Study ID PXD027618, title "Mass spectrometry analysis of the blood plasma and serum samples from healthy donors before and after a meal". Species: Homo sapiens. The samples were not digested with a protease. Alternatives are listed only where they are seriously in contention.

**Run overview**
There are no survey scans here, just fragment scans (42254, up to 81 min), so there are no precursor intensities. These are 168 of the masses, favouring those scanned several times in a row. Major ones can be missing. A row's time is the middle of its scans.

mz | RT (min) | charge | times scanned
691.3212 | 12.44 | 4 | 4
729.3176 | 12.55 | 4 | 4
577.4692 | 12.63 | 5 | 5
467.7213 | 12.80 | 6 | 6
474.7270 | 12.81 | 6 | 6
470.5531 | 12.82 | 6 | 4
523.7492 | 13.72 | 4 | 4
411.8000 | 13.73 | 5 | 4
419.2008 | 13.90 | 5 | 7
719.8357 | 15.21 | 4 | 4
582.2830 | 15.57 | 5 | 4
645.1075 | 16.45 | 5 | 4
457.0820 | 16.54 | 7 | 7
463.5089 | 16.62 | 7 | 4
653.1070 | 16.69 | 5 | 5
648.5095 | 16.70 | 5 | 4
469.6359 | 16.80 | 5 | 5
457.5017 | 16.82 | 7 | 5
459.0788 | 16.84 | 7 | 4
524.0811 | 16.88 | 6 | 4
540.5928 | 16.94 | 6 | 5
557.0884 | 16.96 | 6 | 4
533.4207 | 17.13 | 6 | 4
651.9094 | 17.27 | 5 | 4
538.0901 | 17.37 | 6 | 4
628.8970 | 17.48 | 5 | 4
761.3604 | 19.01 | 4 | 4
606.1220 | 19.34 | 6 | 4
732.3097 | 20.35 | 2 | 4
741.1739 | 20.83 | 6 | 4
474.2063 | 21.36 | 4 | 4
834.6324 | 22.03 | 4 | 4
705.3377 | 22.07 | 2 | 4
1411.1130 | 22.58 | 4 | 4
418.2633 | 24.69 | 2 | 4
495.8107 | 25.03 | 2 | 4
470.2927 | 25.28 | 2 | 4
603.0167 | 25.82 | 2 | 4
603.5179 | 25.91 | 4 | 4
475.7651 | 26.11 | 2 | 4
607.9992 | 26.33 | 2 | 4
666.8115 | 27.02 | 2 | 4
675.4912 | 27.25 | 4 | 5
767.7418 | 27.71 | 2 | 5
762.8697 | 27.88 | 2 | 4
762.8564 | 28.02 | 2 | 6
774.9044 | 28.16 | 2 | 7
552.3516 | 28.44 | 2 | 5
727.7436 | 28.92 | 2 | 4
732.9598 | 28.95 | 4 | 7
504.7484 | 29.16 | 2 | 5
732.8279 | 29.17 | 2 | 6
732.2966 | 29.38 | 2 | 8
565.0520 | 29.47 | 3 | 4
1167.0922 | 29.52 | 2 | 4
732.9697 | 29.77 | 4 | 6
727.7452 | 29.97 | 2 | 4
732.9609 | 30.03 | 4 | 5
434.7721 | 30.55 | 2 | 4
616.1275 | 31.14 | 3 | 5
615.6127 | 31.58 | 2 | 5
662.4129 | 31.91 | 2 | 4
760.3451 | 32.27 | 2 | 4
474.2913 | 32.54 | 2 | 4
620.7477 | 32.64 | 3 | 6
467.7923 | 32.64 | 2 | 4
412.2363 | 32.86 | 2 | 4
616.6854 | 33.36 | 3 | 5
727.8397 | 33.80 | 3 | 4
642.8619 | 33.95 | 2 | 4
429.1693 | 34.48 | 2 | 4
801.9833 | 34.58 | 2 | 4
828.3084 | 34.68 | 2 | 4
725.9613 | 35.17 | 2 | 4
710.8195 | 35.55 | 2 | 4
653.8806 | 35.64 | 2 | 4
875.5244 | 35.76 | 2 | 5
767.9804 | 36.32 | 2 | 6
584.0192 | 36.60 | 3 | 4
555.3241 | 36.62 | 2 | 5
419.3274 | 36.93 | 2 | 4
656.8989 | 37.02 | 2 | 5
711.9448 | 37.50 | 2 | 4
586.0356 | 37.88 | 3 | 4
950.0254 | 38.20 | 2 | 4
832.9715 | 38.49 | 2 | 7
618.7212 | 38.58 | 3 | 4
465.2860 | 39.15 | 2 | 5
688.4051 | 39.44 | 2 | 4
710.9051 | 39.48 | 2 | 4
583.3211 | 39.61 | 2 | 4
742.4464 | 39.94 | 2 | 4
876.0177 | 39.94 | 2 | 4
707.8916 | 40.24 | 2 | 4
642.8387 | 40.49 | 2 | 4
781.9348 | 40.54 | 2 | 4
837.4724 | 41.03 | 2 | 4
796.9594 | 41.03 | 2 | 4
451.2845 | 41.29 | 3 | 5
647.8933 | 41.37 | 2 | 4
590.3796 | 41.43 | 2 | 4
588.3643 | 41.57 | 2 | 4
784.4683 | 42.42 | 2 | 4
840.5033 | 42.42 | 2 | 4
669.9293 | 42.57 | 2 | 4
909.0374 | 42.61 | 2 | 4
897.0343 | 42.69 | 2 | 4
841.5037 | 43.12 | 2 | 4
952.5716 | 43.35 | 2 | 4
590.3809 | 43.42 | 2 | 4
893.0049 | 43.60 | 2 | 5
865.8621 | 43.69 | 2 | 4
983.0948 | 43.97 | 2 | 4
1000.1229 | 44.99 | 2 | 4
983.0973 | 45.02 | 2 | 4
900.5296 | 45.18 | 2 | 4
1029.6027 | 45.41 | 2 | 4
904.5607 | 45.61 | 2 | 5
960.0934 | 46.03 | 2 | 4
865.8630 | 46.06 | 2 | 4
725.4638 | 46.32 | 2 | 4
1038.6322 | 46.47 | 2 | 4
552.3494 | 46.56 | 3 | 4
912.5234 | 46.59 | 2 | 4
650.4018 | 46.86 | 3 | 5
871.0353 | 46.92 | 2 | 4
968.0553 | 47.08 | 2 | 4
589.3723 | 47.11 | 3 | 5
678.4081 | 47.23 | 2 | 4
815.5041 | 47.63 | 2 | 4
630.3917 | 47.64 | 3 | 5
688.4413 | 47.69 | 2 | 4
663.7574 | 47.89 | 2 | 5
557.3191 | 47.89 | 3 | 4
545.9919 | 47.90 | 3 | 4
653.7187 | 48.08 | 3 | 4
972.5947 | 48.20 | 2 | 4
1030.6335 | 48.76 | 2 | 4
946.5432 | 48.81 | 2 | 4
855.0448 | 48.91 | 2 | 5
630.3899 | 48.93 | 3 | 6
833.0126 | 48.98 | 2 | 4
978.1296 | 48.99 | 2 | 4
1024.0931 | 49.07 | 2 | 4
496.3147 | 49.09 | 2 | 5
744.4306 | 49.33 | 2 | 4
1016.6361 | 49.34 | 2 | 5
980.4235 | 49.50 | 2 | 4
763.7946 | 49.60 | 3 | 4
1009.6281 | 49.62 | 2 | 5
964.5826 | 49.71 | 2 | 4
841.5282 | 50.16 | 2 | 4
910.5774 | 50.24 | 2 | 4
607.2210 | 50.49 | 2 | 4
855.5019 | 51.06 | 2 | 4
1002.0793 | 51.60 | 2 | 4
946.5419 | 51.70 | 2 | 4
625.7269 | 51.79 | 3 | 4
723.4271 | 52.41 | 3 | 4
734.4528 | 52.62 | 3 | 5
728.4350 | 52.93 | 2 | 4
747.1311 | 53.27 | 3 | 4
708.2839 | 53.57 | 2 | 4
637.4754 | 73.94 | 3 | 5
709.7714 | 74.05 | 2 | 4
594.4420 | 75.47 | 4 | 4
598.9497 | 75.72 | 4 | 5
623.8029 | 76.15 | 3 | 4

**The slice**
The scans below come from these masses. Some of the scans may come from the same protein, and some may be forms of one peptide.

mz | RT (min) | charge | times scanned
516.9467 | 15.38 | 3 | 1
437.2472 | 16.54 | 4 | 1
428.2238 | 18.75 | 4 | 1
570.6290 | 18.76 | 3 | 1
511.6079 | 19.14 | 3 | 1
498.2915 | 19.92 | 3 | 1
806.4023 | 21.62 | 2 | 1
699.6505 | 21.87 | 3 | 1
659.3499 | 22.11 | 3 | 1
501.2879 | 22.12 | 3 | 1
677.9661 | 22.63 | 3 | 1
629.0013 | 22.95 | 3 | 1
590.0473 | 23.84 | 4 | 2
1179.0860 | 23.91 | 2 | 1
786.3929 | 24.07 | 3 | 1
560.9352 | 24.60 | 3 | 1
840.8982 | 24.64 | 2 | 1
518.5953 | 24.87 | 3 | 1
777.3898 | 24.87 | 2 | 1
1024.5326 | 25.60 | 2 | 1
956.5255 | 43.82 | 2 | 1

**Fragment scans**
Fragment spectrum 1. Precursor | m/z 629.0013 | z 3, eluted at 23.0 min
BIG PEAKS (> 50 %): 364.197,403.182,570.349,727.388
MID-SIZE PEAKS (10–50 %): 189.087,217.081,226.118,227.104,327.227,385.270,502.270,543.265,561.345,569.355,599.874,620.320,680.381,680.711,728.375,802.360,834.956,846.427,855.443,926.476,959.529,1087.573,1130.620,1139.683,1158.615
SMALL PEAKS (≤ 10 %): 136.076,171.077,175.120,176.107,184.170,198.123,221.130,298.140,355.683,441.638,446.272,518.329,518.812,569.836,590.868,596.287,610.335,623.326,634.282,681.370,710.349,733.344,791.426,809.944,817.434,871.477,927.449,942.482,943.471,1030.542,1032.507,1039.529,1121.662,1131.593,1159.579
Ions assigned: 175.120 [y1] | 502.270 [y4] | 727.388 [y6] | 364.197 [y6++] | 855.443 [y8] | 926.476 [y9] | 834.956 [y16++] | 217.081 [b2] | 634.282 [b6] | 733.344 [b7] | 846.427 [b8] | 959.529 [b9] | 1030.542 [b10] | 1087.573 [b11] | 1158.615 [b12] | 710.349 [y6-NH3] | 355.683 [y6-NH3++] | 942.482 [b9-NH3] | 189.087 [a2] | 1130.620 [a12] | 623.326 [prec-NH3+++] | 198.123 [int PQ-CO] | 226.118 [int PQ]
Peptide: SESSSRVLLAGAPQAQQR, high, 99%
Protein: Lysyl oxidase homolog 1 (LOXL1, Q08397)

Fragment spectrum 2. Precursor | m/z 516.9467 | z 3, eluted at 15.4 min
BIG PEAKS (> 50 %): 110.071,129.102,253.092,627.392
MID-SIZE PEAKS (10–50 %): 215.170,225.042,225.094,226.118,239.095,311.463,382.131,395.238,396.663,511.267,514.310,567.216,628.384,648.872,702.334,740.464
Ions assigned: 514.310 [y4] | 627.392 [y5] | 740.464 [y6] | 648.872 [y11++] | 253.092 [b2] | 382.131 [b3] | 567.216 [b5] | 129.102 [y1-H2O] | 396.663 [b7-NH3++] | 225.094 [a2] | 511.267 [prec-NH3+++] | 110.071 [imm(H)]
Peptide: DHENANKILNRPK, high, 99%
Protein: Coagulation factor IX (F9, P00740)

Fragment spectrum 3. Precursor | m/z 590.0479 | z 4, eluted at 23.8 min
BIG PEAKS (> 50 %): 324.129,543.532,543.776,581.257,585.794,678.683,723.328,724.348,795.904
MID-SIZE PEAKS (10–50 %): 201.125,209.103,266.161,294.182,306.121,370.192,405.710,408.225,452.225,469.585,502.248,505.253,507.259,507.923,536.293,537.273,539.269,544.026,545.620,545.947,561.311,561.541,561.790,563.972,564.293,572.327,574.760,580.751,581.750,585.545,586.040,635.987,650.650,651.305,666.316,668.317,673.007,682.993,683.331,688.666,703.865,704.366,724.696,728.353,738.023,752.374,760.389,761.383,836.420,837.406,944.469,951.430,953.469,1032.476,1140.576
Ions assigned: 294.182 [y2] | 408.225 [y3] | 537.273 [y4] | 666.316 [y5] | 723.328 [y6] | 836.420 [y7] | 951.430 [y8] | 760.389 [y12++] | 507.259 [y12+++] | 795.904 [y13++] | 563.972 [y14+++] | 953.469 [y16++] | 635.987 [y16+++] | 678.683 [y17+++] | 543.532 [y18++++] | 324.129 [b3] | 452.225 [b4] | 703.865 [b12++] | 469.585 [b12+++] | 761.383 [b13++] | 507.923 [b13+++] | 545.620 [b14+++] | 650.650 [b17+++] | 688.666 [b18+++] | 683.331 [y11-NH3++] | 944.469 [y16-H2O++] | 306.121 [b3-H2O] | 752.374 [b13-H2O++] | 585.545 [prec-H2O++++] | 585.794 [prec-NH3++++] | 209.103 [int AH] | 266.161 [int HK] | 586.040 [prec-NH3++++ iso1] | 704.366 [b12++ iso1]
Peptide: DAHKSEVAHRFKDLGEENFK, high, 99%
Protein: Albumin (ALB, P02768)

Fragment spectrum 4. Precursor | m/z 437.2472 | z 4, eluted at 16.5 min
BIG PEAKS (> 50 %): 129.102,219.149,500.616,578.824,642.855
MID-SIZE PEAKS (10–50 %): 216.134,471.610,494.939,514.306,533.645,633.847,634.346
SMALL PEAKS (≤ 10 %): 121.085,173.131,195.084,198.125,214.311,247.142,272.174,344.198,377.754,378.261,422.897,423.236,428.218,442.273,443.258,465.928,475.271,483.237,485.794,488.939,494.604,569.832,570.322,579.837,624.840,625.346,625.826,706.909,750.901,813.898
Ions assigned: 272.174 [y2] | 219.149 [y5+++] | 377.754 [y6++] | 442.273 [y7++] | 485.794 [y8++] | 514.306 [y9++] | 578.824 [y10++] | 642.855 [y11++] | 706.909 [y12++] | 471.610 [y12+++] | 500.616 [y13+++] | 533.645 [y14+++] | 247.142 [b2] | 570.322 [y10-NH3++] | 633.847 [y11-H2O++] | 634.346 [y11-NH3++] | 198.125 [int SK-H2O] | 216.134 [int SK]
Peptide: FVSKQEGSEVVKRPR, high, 99%
Protein: Osteocalcin (BGLAP, P02818)

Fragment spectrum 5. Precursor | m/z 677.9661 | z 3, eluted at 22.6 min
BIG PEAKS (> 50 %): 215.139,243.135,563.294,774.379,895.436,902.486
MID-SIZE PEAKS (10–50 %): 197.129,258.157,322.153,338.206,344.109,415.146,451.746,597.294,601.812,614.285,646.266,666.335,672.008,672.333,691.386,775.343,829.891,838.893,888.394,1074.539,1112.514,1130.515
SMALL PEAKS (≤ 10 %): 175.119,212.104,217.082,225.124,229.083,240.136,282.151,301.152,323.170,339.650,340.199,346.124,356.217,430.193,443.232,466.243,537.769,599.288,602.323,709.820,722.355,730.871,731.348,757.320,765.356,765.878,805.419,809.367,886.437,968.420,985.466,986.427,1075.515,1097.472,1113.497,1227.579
Ions assigned: 175.119 [y1] | 322.153 [y2] | 339.650 [y6++] | 709.820 [y12++] | 809.367 [y14++] | 229.083 [b2] | 344.109 [b3] | 415.146 [b4] | 258.157 [y2-CH4SO] | 614.285 [y6-CH4SO] | 765.356 [y13-NH3++]
Peptide: (ac)-GEDAAQAEKFQHPGSDM(ox)R, fairly high, 90%
Protein: Caveolae-associated protein 2 (CAVIN2, O95810)
Likely co-fragmented peptide: EILESEEKGDPNKPSGFR/3 at m/z 678.00, with 243.135 [b2] | 356.217 [b3] | 466.243 [y4] | 563.294 [y5] | 691.386 [y6] | 902.486 [y8] | 1074.539 [y10] | 1130.515 [b10] | 1227.579 [b11]

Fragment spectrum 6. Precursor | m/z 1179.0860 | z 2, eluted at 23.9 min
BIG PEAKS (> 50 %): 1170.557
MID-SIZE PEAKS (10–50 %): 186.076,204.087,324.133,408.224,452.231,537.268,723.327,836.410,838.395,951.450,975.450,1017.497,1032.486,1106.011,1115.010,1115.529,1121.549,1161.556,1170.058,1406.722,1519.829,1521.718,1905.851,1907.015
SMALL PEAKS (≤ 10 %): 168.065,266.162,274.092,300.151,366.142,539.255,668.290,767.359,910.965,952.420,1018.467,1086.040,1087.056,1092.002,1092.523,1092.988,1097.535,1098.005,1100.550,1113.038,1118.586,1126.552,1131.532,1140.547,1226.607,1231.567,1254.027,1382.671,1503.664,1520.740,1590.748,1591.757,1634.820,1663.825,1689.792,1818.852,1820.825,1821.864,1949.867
Same neutral mass as scan 3, in a different charge state and at about the same time. Recurring here: that scan's b3, b4, y3, y4, y6, y7 and y8.
Ions assigned: 408.224 [y3] | 537.268 [y4] | 723.327 [y6] | 836.410 [y7] | 951.450 [y8] | 1226.607 [y10] | 1086.040 [y18++] | 324.133 [b3] | 452.231 [b4] | 539.255 [b5] | 668.290 [b6] | 767.359 [b7] | 838.395 [b8] | 975.450 [b9] | 1406.722 [b12] | 1634.820 [b14] | 910.965 [b16++] | 1032.486 [b18++] | 1106.011 [b19++] | 1113.038 [y19-NH3++] | 1097.535 [b19-NH3++] | 1170.058 [prec-H2O++] | 1170.557 [prec-NH3++] | 266.162 [int HK] | 300.151 [int EVA]
Peptide: DAHKSEVAHRFKDLGEENFK, high, 99%
Protein: Albumin (ALB, P02768)

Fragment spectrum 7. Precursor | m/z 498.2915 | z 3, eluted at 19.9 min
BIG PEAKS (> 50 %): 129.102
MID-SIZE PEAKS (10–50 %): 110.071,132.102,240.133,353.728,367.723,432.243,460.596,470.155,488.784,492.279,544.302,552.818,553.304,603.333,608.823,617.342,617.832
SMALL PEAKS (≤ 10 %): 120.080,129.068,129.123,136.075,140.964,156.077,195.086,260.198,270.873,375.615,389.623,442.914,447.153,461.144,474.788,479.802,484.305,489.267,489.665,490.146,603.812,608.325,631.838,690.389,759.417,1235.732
Ions assigned: 132.102 [y1] | 260.198 [y2] | 759.417 [y6] | 484.305 [b4] | 367.723 [b6++] | 432.243 [b7++] | 488.784 [b8++] | 552.818 [b9++] | 617.342 [b10++] | 544.302 [b9-NH3++] | 608.325 [b10-H2O++] | 608.823 [b10-NH3++] | 492.279 [prec-H2O+++] | 110.071 [imm(H)]
Peptide: ARQKLHELQEKL, high, 99%
Protein: Apolipoprotein A-I (APOA1, P02647)

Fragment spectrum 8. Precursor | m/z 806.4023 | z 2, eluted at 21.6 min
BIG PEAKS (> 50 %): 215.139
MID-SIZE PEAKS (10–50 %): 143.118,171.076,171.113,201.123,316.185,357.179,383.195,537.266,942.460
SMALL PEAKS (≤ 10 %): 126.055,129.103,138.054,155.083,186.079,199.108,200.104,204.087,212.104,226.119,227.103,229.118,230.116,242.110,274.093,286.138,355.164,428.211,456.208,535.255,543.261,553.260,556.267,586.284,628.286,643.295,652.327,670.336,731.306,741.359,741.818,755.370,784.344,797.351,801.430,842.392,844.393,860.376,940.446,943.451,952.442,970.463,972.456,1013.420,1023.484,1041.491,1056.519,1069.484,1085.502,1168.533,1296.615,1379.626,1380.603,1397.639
Ions assigned: 215.139 [y2] | 316.185 [y3] | 670.336 [y6] | 1056.519 [y10] | 229.118 [b2] | 357.179 [b3] | 428.211 [b4] | 556.267 [b5] | 643.295 [b6] | 942.460 [b9] | 1168.533 [b11] | 1296.615 [b12] | 1397.639 [b13] | 652.327 [y6-H2O] | 1379.626 [b13-H2O] | 201.123 [a2] | 171.113 [int TP-CO] | 199.108 [int TP] | 212.104 [int NP] | 227.103 [int PE] | 456.208 [int PEQT] | 553.260 [int PEQTP]
Peptide: DLQAQSKGNPEQTPV, high, 99%
Protein: Vitronectin (VTN, P04004)

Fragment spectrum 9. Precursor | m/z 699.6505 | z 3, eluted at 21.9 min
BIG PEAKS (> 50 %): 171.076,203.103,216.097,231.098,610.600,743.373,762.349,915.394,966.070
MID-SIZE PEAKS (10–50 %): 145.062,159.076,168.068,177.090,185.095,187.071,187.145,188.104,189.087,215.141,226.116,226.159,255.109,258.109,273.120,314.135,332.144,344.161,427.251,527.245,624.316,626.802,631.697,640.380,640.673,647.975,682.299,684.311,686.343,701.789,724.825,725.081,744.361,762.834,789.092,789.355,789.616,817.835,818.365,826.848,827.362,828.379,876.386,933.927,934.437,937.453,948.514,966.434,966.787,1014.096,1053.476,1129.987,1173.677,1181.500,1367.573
Ions assigned: 686.343 [y6] | 743.373 [y7] | 937.453 [y9] | 1181.500 [y11] | 1367.573 [y13] | 762.349 [y15++] | 826.848 [y16++] | 933.927 [y18++] | 231.098 [b2] | 332.144 [b3] | 724.825 [y14-H2O++] | 314.135 [b3-H2O] | 203.103 [a2]
Peptide: TETIEGVDAEDGHGPGEQQK, fairly high, 90%
Protein: Complement factor B (CFB, P00751)

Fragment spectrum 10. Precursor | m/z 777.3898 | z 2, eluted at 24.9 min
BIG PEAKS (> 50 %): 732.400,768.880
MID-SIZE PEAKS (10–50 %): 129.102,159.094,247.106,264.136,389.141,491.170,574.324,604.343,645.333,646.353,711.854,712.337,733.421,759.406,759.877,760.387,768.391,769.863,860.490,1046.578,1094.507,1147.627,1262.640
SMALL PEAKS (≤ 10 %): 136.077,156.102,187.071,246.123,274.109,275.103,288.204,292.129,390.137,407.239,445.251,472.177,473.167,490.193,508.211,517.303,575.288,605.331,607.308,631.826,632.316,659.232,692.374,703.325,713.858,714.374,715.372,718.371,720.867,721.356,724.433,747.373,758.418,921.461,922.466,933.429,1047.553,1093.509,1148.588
Ions assigned: 288.204 [y2] | 517.303 [y4] | 604.343 [y5] | 732.400 [y6] | 860.490 [y7] | 1046.578 [y8] | 1147.627 [y9] | 574.324 [y9++] | 1262.640 [y10] | 631.826 [y10++] | 292.129 [b2] | 508.211 [b4] | 711.854 [b11++] | 715.372 [y6-NH3] | 275.103 [b2-NH3] | 389.141 [b3-H2O] | 490.193 [b4-H2O] | 491.170 [b4-NH3] | 703.325 [b11-NH3++] | 264.136 [a2] | 768.391 [prec-H2O++] | 768.880 [prec-NH3++] | 136.077 [imm(Y)] | 159.094 [imm(W)]
Peptide: QYDTWKQSTQRL, high, 99%
Protein: Insulin-like growth factor 2 (IGF2, P01344)

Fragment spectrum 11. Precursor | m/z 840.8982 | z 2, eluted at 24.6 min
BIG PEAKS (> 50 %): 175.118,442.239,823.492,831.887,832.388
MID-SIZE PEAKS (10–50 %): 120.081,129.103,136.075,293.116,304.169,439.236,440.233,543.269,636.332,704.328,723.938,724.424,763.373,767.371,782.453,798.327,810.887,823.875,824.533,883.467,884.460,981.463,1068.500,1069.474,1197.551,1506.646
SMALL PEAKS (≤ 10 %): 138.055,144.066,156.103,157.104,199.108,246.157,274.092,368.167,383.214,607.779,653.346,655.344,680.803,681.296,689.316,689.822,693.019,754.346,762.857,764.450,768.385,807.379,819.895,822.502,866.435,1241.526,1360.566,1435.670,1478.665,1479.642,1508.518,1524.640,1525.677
Ions assigned: 175.118 [y1] | 246.157 [y2] | 383.214 [y3] | 440.233 [y4] | 883.467 [y8] | 442.239 [y8++] | 543.269 [y10++] | 607.779 [y11++] | 689.316 [y12++] | 762.857 [y13++] | 304.169 [b3] | 798.327 [b7] | 1435.670 [b13] | 636.332 [y6-NH3] | 767.371 [y7-NH3] | 866.435 [y8-NH3] | 981.463 [y9-NH3] | 1068.500 [y10-NH3] | 1197.551 [y11-NH3] | 680.803 [y12-NH3++] | 754.346 [y13-NH3++] | 129.103 [a2] | 831.887 [prec-H2O++] | 832.388 [prec-NH3++] | 293.116 [int YE] | 120.081 [imm(F)] | 136.075 [imm(Y)] | 689.822 [y12++ iso1]
Peptide: VGFYESDVMGRGHAR, high, 99%
Protein: Alpha-2-macroglobulin (A2M, P01023)

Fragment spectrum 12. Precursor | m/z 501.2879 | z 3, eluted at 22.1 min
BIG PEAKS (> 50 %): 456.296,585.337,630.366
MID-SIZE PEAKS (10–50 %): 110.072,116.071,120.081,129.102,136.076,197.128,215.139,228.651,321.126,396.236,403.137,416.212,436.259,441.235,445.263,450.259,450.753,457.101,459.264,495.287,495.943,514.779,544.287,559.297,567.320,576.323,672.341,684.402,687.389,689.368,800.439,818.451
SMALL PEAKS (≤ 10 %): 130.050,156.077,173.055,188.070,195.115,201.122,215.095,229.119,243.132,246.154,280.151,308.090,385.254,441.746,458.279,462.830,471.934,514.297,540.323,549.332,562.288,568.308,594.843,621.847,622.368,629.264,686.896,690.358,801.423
Ions assigned: 246.154 [y2] | 456.296 [y4] | 228.651 [y4++] | 585.337 [y5] | 684.402 [y6] | 630.366 [y10++] | 686.896 [y11++] | 243.132 [b2] | 562.288 [b4] | 690.358 [b5] | 818.451 [b6] | 459.264 [b7++] | 567.320 [y5-H2O] | 568.308 [y5-NH3] | 540.323 [y9-NH3++] | 621.847 [y10-NH3++] | 544.287 [b4-H2O] | 672.341 [b5-H2O] | 800.439 [b6-H2O] | 801.423 [b6-NH3] | 450.259 [b7-H2O++] | 450.753 [b7-NH3++] | 514.779 [b8-H2O++] | 215.139 [a2] | 495.287 [prec-H2O+++] | 201.122 [int VE-CO] | 229.119 [int VE] | 576.323 [int YRQK] | 136.076 [imm(Y)]
Peptide: ELYRQKVEPLRA, high, 99%
Protein: Apolipoprotein A-I (APOA1, P02647)

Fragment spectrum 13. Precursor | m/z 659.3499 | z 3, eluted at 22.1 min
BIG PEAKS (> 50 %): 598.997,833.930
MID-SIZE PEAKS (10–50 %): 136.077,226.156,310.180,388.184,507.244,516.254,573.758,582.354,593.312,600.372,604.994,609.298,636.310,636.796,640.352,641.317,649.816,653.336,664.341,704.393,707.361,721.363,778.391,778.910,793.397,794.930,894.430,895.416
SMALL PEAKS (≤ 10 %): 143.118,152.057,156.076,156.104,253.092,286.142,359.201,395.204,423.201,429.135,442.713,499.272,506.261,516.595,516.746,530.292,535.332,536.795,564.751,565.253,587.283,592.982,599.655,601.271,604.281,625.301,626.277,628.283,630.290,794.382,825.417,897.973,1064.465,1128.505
Ions assigned: 310.180 [y2] | 535.332 [y4] | 794.930 [y13++] | 388.184 [b4] | 636.310 [b11++] | 721.363 [b13++] | 833.930 [b15++] | 897.973 [b16++] | 825.417 [b15-NH3++] | 653.336 [prec-H2O+++] | 286.142 [int DGL] | 516.254 [int PDRF] | 136.077 [imm(Y)]
Peptide: SGKDPDRFRPDGLPKKY, fairly high, 90%
Protein: Serum amyloid A-4 protein (SAA4, P35542)

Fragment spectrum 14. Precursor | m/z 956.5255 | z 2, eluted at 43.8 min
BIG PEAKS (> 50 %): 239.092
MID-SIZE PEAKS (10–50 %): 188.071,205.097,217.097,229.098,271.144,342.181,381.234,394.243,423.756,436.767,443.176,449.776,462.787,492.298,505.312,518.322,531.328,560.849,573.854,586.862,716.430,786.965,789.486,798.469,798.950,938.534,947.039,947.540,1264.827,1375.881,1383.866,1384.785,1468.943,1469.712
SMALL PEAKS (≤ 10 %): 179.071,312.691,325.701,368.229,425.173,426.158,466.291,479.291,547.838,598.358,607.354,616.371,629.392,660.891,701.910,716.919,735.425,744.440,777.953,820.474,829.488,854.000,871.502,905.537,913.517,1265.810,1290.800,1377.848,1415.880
Ions assigned: -
Peptide: not identified

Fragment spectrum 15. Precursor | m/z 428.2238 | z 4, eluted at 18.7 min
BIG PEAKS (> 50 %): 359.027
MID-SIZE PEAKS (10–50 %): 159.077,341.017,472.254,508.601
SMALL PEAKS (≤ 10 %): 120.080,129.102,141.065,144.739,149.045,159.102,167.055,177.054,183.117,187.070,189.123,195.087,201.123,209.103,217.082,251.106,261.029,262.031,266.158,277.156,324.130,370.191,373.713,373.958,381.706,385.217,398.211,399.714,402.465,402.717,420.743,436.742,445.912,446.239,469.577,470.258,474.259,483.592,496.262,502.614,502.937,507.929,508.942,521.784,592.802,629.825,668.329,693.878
Against scan 3, the neutral mass is about 647.30 Da lighter. Recurring here: scan 3's b3, b12+++ and b13+++. Moved by the same mass, divided by the ion's charge: that scan's y7 to 189.123 (y2 here), y12++ to 436.742 (y7++ here), y13++ to 472.254 (y8++ here), y16++ to 629.825 (y11++ here), y18++++ to 381.706 (y13++++ here).
Ions assigned: 189.123 [y2] | 436.742 [y7++] | 472.254 [y8++] | 521.784 [y9++] | 629.825 [y11++] | 693.878 [y12++] | 508.601 [y13+++] | 381.706 [y13++++] | 187.070 [b2] | 324.130 [b3] | 469.577 [b12+++] | 507.929 [b13+++] | 159.077 [a2] | 120.080 [imm(F)]
Peptide: DAHKSEVAHRFKDLG, high, 99%
Protein: Albumin (ALB, P02768)

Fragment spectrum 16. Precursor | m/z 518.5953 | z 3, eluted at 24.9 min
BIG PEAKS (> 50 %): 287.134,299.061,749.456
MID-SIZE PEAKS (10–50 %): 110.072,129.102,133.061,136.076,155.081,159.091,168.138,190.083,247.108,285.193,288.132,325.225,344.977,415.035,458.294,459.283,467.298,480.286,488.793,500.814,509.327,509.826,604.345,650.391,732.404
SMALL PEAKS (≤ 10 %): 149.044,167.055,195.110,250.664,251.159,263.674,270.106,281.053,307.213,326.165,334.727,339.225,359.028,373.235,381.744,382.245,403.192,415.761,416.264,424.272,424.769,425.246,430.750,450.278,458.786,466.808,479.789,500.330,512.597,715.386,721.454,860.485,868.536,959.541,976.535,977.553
Ions assigned: 416.264 [y3] | 604.345 [y5] | 732.404 [y6] | 430.750 [y7++] | 512.597 [prec-H2O+++] | 136.076 [imm(Y)] | 159.091 [imm(W)]
Peptide: QYDTWKQSTQRL, fairly high, 90%
Protein: Insulin-like growth factor 2 (IGF2, P01344)

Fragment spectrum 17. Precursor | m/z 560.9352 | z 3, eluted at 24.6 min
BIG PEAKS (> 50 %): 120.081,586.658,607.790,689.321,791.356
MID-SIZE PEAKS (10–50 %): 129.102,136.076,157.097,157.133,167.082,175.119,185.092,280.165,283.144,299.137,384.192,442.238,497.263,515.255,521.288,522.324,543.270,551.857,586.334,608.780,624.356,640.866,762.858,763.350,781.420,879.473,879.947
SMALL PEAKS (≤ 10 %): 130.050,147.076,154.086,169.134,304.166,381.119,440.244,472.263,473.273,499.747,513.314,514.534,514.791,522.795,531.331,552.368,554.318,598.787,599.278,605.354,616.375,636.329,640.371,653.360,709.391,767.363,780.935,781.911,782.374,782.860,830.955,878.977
Same neutral mass as scan 11, in a different charge state and at about the same time. The peaks in common include scan 11's b3, y1, y8++, y10++, y11++, y12++ and y13++.
Ions assigned: 175.119 [y1] | 653.360 [y6] | 442.238 [y8++] | 499.747 [y9++] | 543.270 [y10++] | 607.790 [y11++] | 689.321 [y12++] | 762.858 [y13++] | 157.097 [b2] | 304.166 [b3] | 636.329 [y6-NH3] | 384.192 [y7-NH3++] | 598.787 [y11-H2O++] | 599.278 [y11-NH3++] | 782.860 [y14-NH3++] | 129.102 [a2] | 120.081 [imm(F)] | 136.076 [imm(Y)]
Peptide: VGFYESDVMGRGHAR, high, 99%
Protein: Alpha-2-macroglobulin (A2M, P01023)

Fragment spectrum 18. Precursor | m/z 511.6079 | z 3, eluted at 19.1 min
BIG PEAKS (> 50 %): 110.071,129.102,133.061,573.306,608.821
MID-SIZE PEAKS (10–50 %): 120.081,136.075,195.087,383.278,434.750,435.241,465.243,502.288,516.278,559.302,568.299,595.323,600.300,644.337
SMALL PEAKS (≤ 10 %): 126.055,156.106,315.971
Ions assigned: 133.061 [y1] | 383.278 [b3] | 434.750 [b7++] | 516.278 [b8++] | 573.306 [b9++] | 608.821 [b10++] | 644.337 [b11++] | 600.300 [b10-NH3++] | 110.071 [imm(H)] | 136.075 [imm(Y)]
Peptide: RIIPHHNYNAAIN, high, 99%
Protein: Coagulation factor IX (F9, P00740)

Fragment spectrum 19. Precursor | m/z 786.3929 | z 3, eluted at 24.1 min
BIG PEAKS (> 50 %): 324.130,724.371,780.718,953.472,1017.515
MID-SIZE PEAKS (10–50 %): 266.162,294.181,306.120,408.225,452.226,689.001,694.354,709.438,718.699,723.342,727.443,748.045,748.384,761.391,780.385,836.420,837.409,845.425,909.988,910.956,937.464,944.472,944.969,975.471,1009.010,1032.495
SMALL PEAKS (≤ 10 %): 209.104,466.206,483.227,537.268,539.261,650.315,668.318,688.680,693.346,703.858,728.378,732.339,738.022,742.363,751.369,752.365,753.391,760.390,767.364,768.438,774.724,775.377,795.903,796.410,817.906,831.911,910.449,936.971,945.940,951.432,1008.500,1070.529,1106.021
The same neutral mass as scan 6, in a different charge state and at about the same time. Recurring here: that scan's b16++, b18++, b19++, y3, y4, y6, y7 and y8.
Ions assigned: 294.181 [y2] | 408.225 [y3] | 537.268 [y4] | 723.342 [y6] | 836.420 [y7] | 951.432 [y8] | 760.390 [y12++] | 795.903 [y13++] | 845.425 [y14++] | 953.472 [y16++] | 1017.515 [y17++] | 724.371 [y18+++] | 748.045 [y19+++] | 324.130 [b3] | 452.226 [b4] | 539.261 [b5] | 767.364 [b7] | 975.471 [b9] | 703.858 [b12++] | 761.391 [b13++] | 910.956 [b16++] | 1032.495 [b18++] | 1106.021 [b19++] | 751.369 [y12-H2O++] | 944.472 [y16-H2O++] | 944.969 [y16-NH3++] | 1008.500 [y17-H2O++] | 1009.010 [y17-NH3++] | 306.120 [b3-H2O] | 752.365 [b13-H2O++] | 780.385 [prec-H2O+++] | 780.718 [prec-NH3+++] | 209.104 [int AH] | 266.162 [int HK] | 748.384 [y19+++ iso1] | 796.410 [y13++ iso1]
Peptide: DAHKSEVAHRFKDLGEENFK, high, 99%
Protein: Albumin (ALB, P02768)

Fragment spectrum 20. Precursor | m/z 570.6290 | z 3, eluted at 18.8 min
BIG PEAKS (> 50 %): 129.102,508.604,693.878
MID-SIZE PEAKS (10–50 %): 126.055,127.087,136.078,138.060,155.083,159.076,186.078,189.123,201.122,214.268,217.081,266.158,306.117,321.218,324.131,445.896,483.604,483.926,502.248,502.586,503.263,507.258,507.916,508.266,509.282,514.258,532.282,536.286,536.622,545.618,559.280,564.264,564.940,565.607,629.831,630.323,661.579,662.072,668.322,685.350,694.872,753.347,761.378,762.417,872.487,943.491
Same neutral mass as scan 15, at another charge and at about the same time. Shared peaks include that scan's b3, y2, y11++, y12++ and y13+++.
Ions assigned: 189.123 [y2] | 872.487 [y7] | 629.831 [y11++] | 693.878 [y12++] | 762.417 [y13++] | 508.604 [y13+++] | 324.131 [b3] | 761.378 [b13++] | 306.117 [b3-H2O] | 694.872 [b12-H2O++] | 159.076 [a2]
Peptide: DAHKSEVAHRFKDLG, fairly high, 90%
Protein: Albumin (ALB, P02768)

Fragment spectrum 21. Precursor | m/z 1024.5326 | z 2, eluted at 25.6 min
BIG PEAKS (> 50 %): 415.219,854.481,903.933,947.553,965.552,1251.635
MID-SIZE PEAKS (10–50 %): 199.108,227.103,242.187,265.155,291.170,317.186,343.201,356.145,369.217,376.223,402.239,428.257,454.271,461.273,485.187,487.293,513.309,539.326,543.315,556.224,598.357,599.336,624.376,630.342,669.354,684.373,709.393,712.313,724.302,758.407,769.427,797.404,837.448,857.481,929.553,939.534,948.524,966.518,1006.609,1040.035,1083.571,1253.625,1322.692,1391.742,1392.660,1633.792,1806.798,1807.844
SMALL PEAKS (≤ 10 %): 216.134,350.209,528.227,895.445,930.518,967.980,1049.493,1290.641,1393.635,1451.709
Ions assigned: 415.219 [y4] | 543.315 [y5] | 630.342 [y6] | 758.407 [y8] | 857.481 [y9] | 1083.571 [y11] | 1251.635 [y13] | 1322.692 [y14] | 1451.709 [y15] | 903.933 [y18++] | 967.980 [y19++] | 242.187 [b2] | 797.404 [b7] | 1290.641 [b12] | 895.445 [y18-NH3++] | 356.145 [int PEE] | 485.187 [int PEEE] | 556.224 [int PEEEA]
Peptide: LKPEEEAPAPEVGASKPEGI, high, 99%
Protein: Vitronectin (VTN, P04004)

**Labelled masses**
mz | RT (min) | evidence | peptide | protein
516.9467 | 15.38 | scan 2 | DHENANKILNRPK | F9
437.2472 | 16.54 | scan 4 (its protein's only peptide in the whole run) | FVSKQEGSEVVKRPR | BGLAP (rests on one peptide)
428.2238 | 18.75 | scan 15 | DAHKSEVAHRFKDLG | ALB
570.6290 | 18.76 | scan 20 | DAHKSEVAHRFKDLG | ALB
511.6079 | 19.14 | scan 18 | RIIPHHNYNAAIN | F9
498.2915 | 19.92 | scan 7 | ARQKLHELQEKL | APOA1
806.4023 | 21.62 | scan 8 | DLQAQSKGNPEQTPV | VTN
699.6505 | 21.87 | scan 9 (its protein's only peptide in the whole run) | TETIEGVDAEDGHGPGEQQK | CFB (rests on one peptide)
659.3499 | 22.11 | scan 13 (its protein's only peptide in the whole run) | SGKDPDRFRPDGLPKKY | SAA4 (rests on one peptide)
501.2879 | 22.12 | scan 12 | ELYRQKVEPLRA | APOA1
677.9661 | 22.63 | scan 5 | (ac)-GEDAAQAEKFQHPGSDM(ox)R | CAVIN2
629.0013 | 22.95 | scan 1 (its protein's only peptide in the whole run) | SESSSRVLLAGAPQAQQR | LOXL1 (rests on one peptide)
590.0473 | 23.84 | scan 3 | DAHKSEVAHRFKDLGEENFK | ALB
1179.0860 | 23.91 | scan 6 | DAHKSEVAHRFKDLGEENFK | ALB
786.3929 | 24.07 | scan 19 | DAHKSEVAHRFKDLGEENFK | ALB
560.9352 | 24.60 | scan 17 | VGFYESDVMGRGHAR | A2M
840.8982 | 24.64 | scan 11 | VGFYESDVMGRGHAR | A2M
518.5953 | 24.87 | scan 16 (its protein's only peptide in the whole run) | QYDTWKQSTQRL | IGF2 (rests on one peptide)
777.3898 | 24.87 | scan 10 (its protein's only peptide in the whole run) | QYDTWKQSTQRL | IGF2 (rests on one peptide)
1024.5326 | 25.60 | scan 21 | LKPEEEAPAPEVGASKPEGI | VTN
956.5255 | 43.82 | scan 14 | unknown | -

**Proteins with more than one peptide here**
- Scans 2 and 18: 2 peptides of Coagulation factor IX (F9, P00740). These scans cover residues 33-45 and 298-310 of its 461 residues.
- Scans 3, 6, 15, 19 and 20: 2 peptides of Albumin (ALB, P02768). These scans cover residues 25-44 of its 609 residues.
- Scans 7 and 12: 2 peptides of Apolipoprotein A-I (APOA1, P02647). These scans cover residues 137-148 and 154-165 of its 267 residues.
- Scans 8 and 21: 2 peptides of Vitronectin (VTN, P04004). These scans cover residues 101-135 of its 478 residues.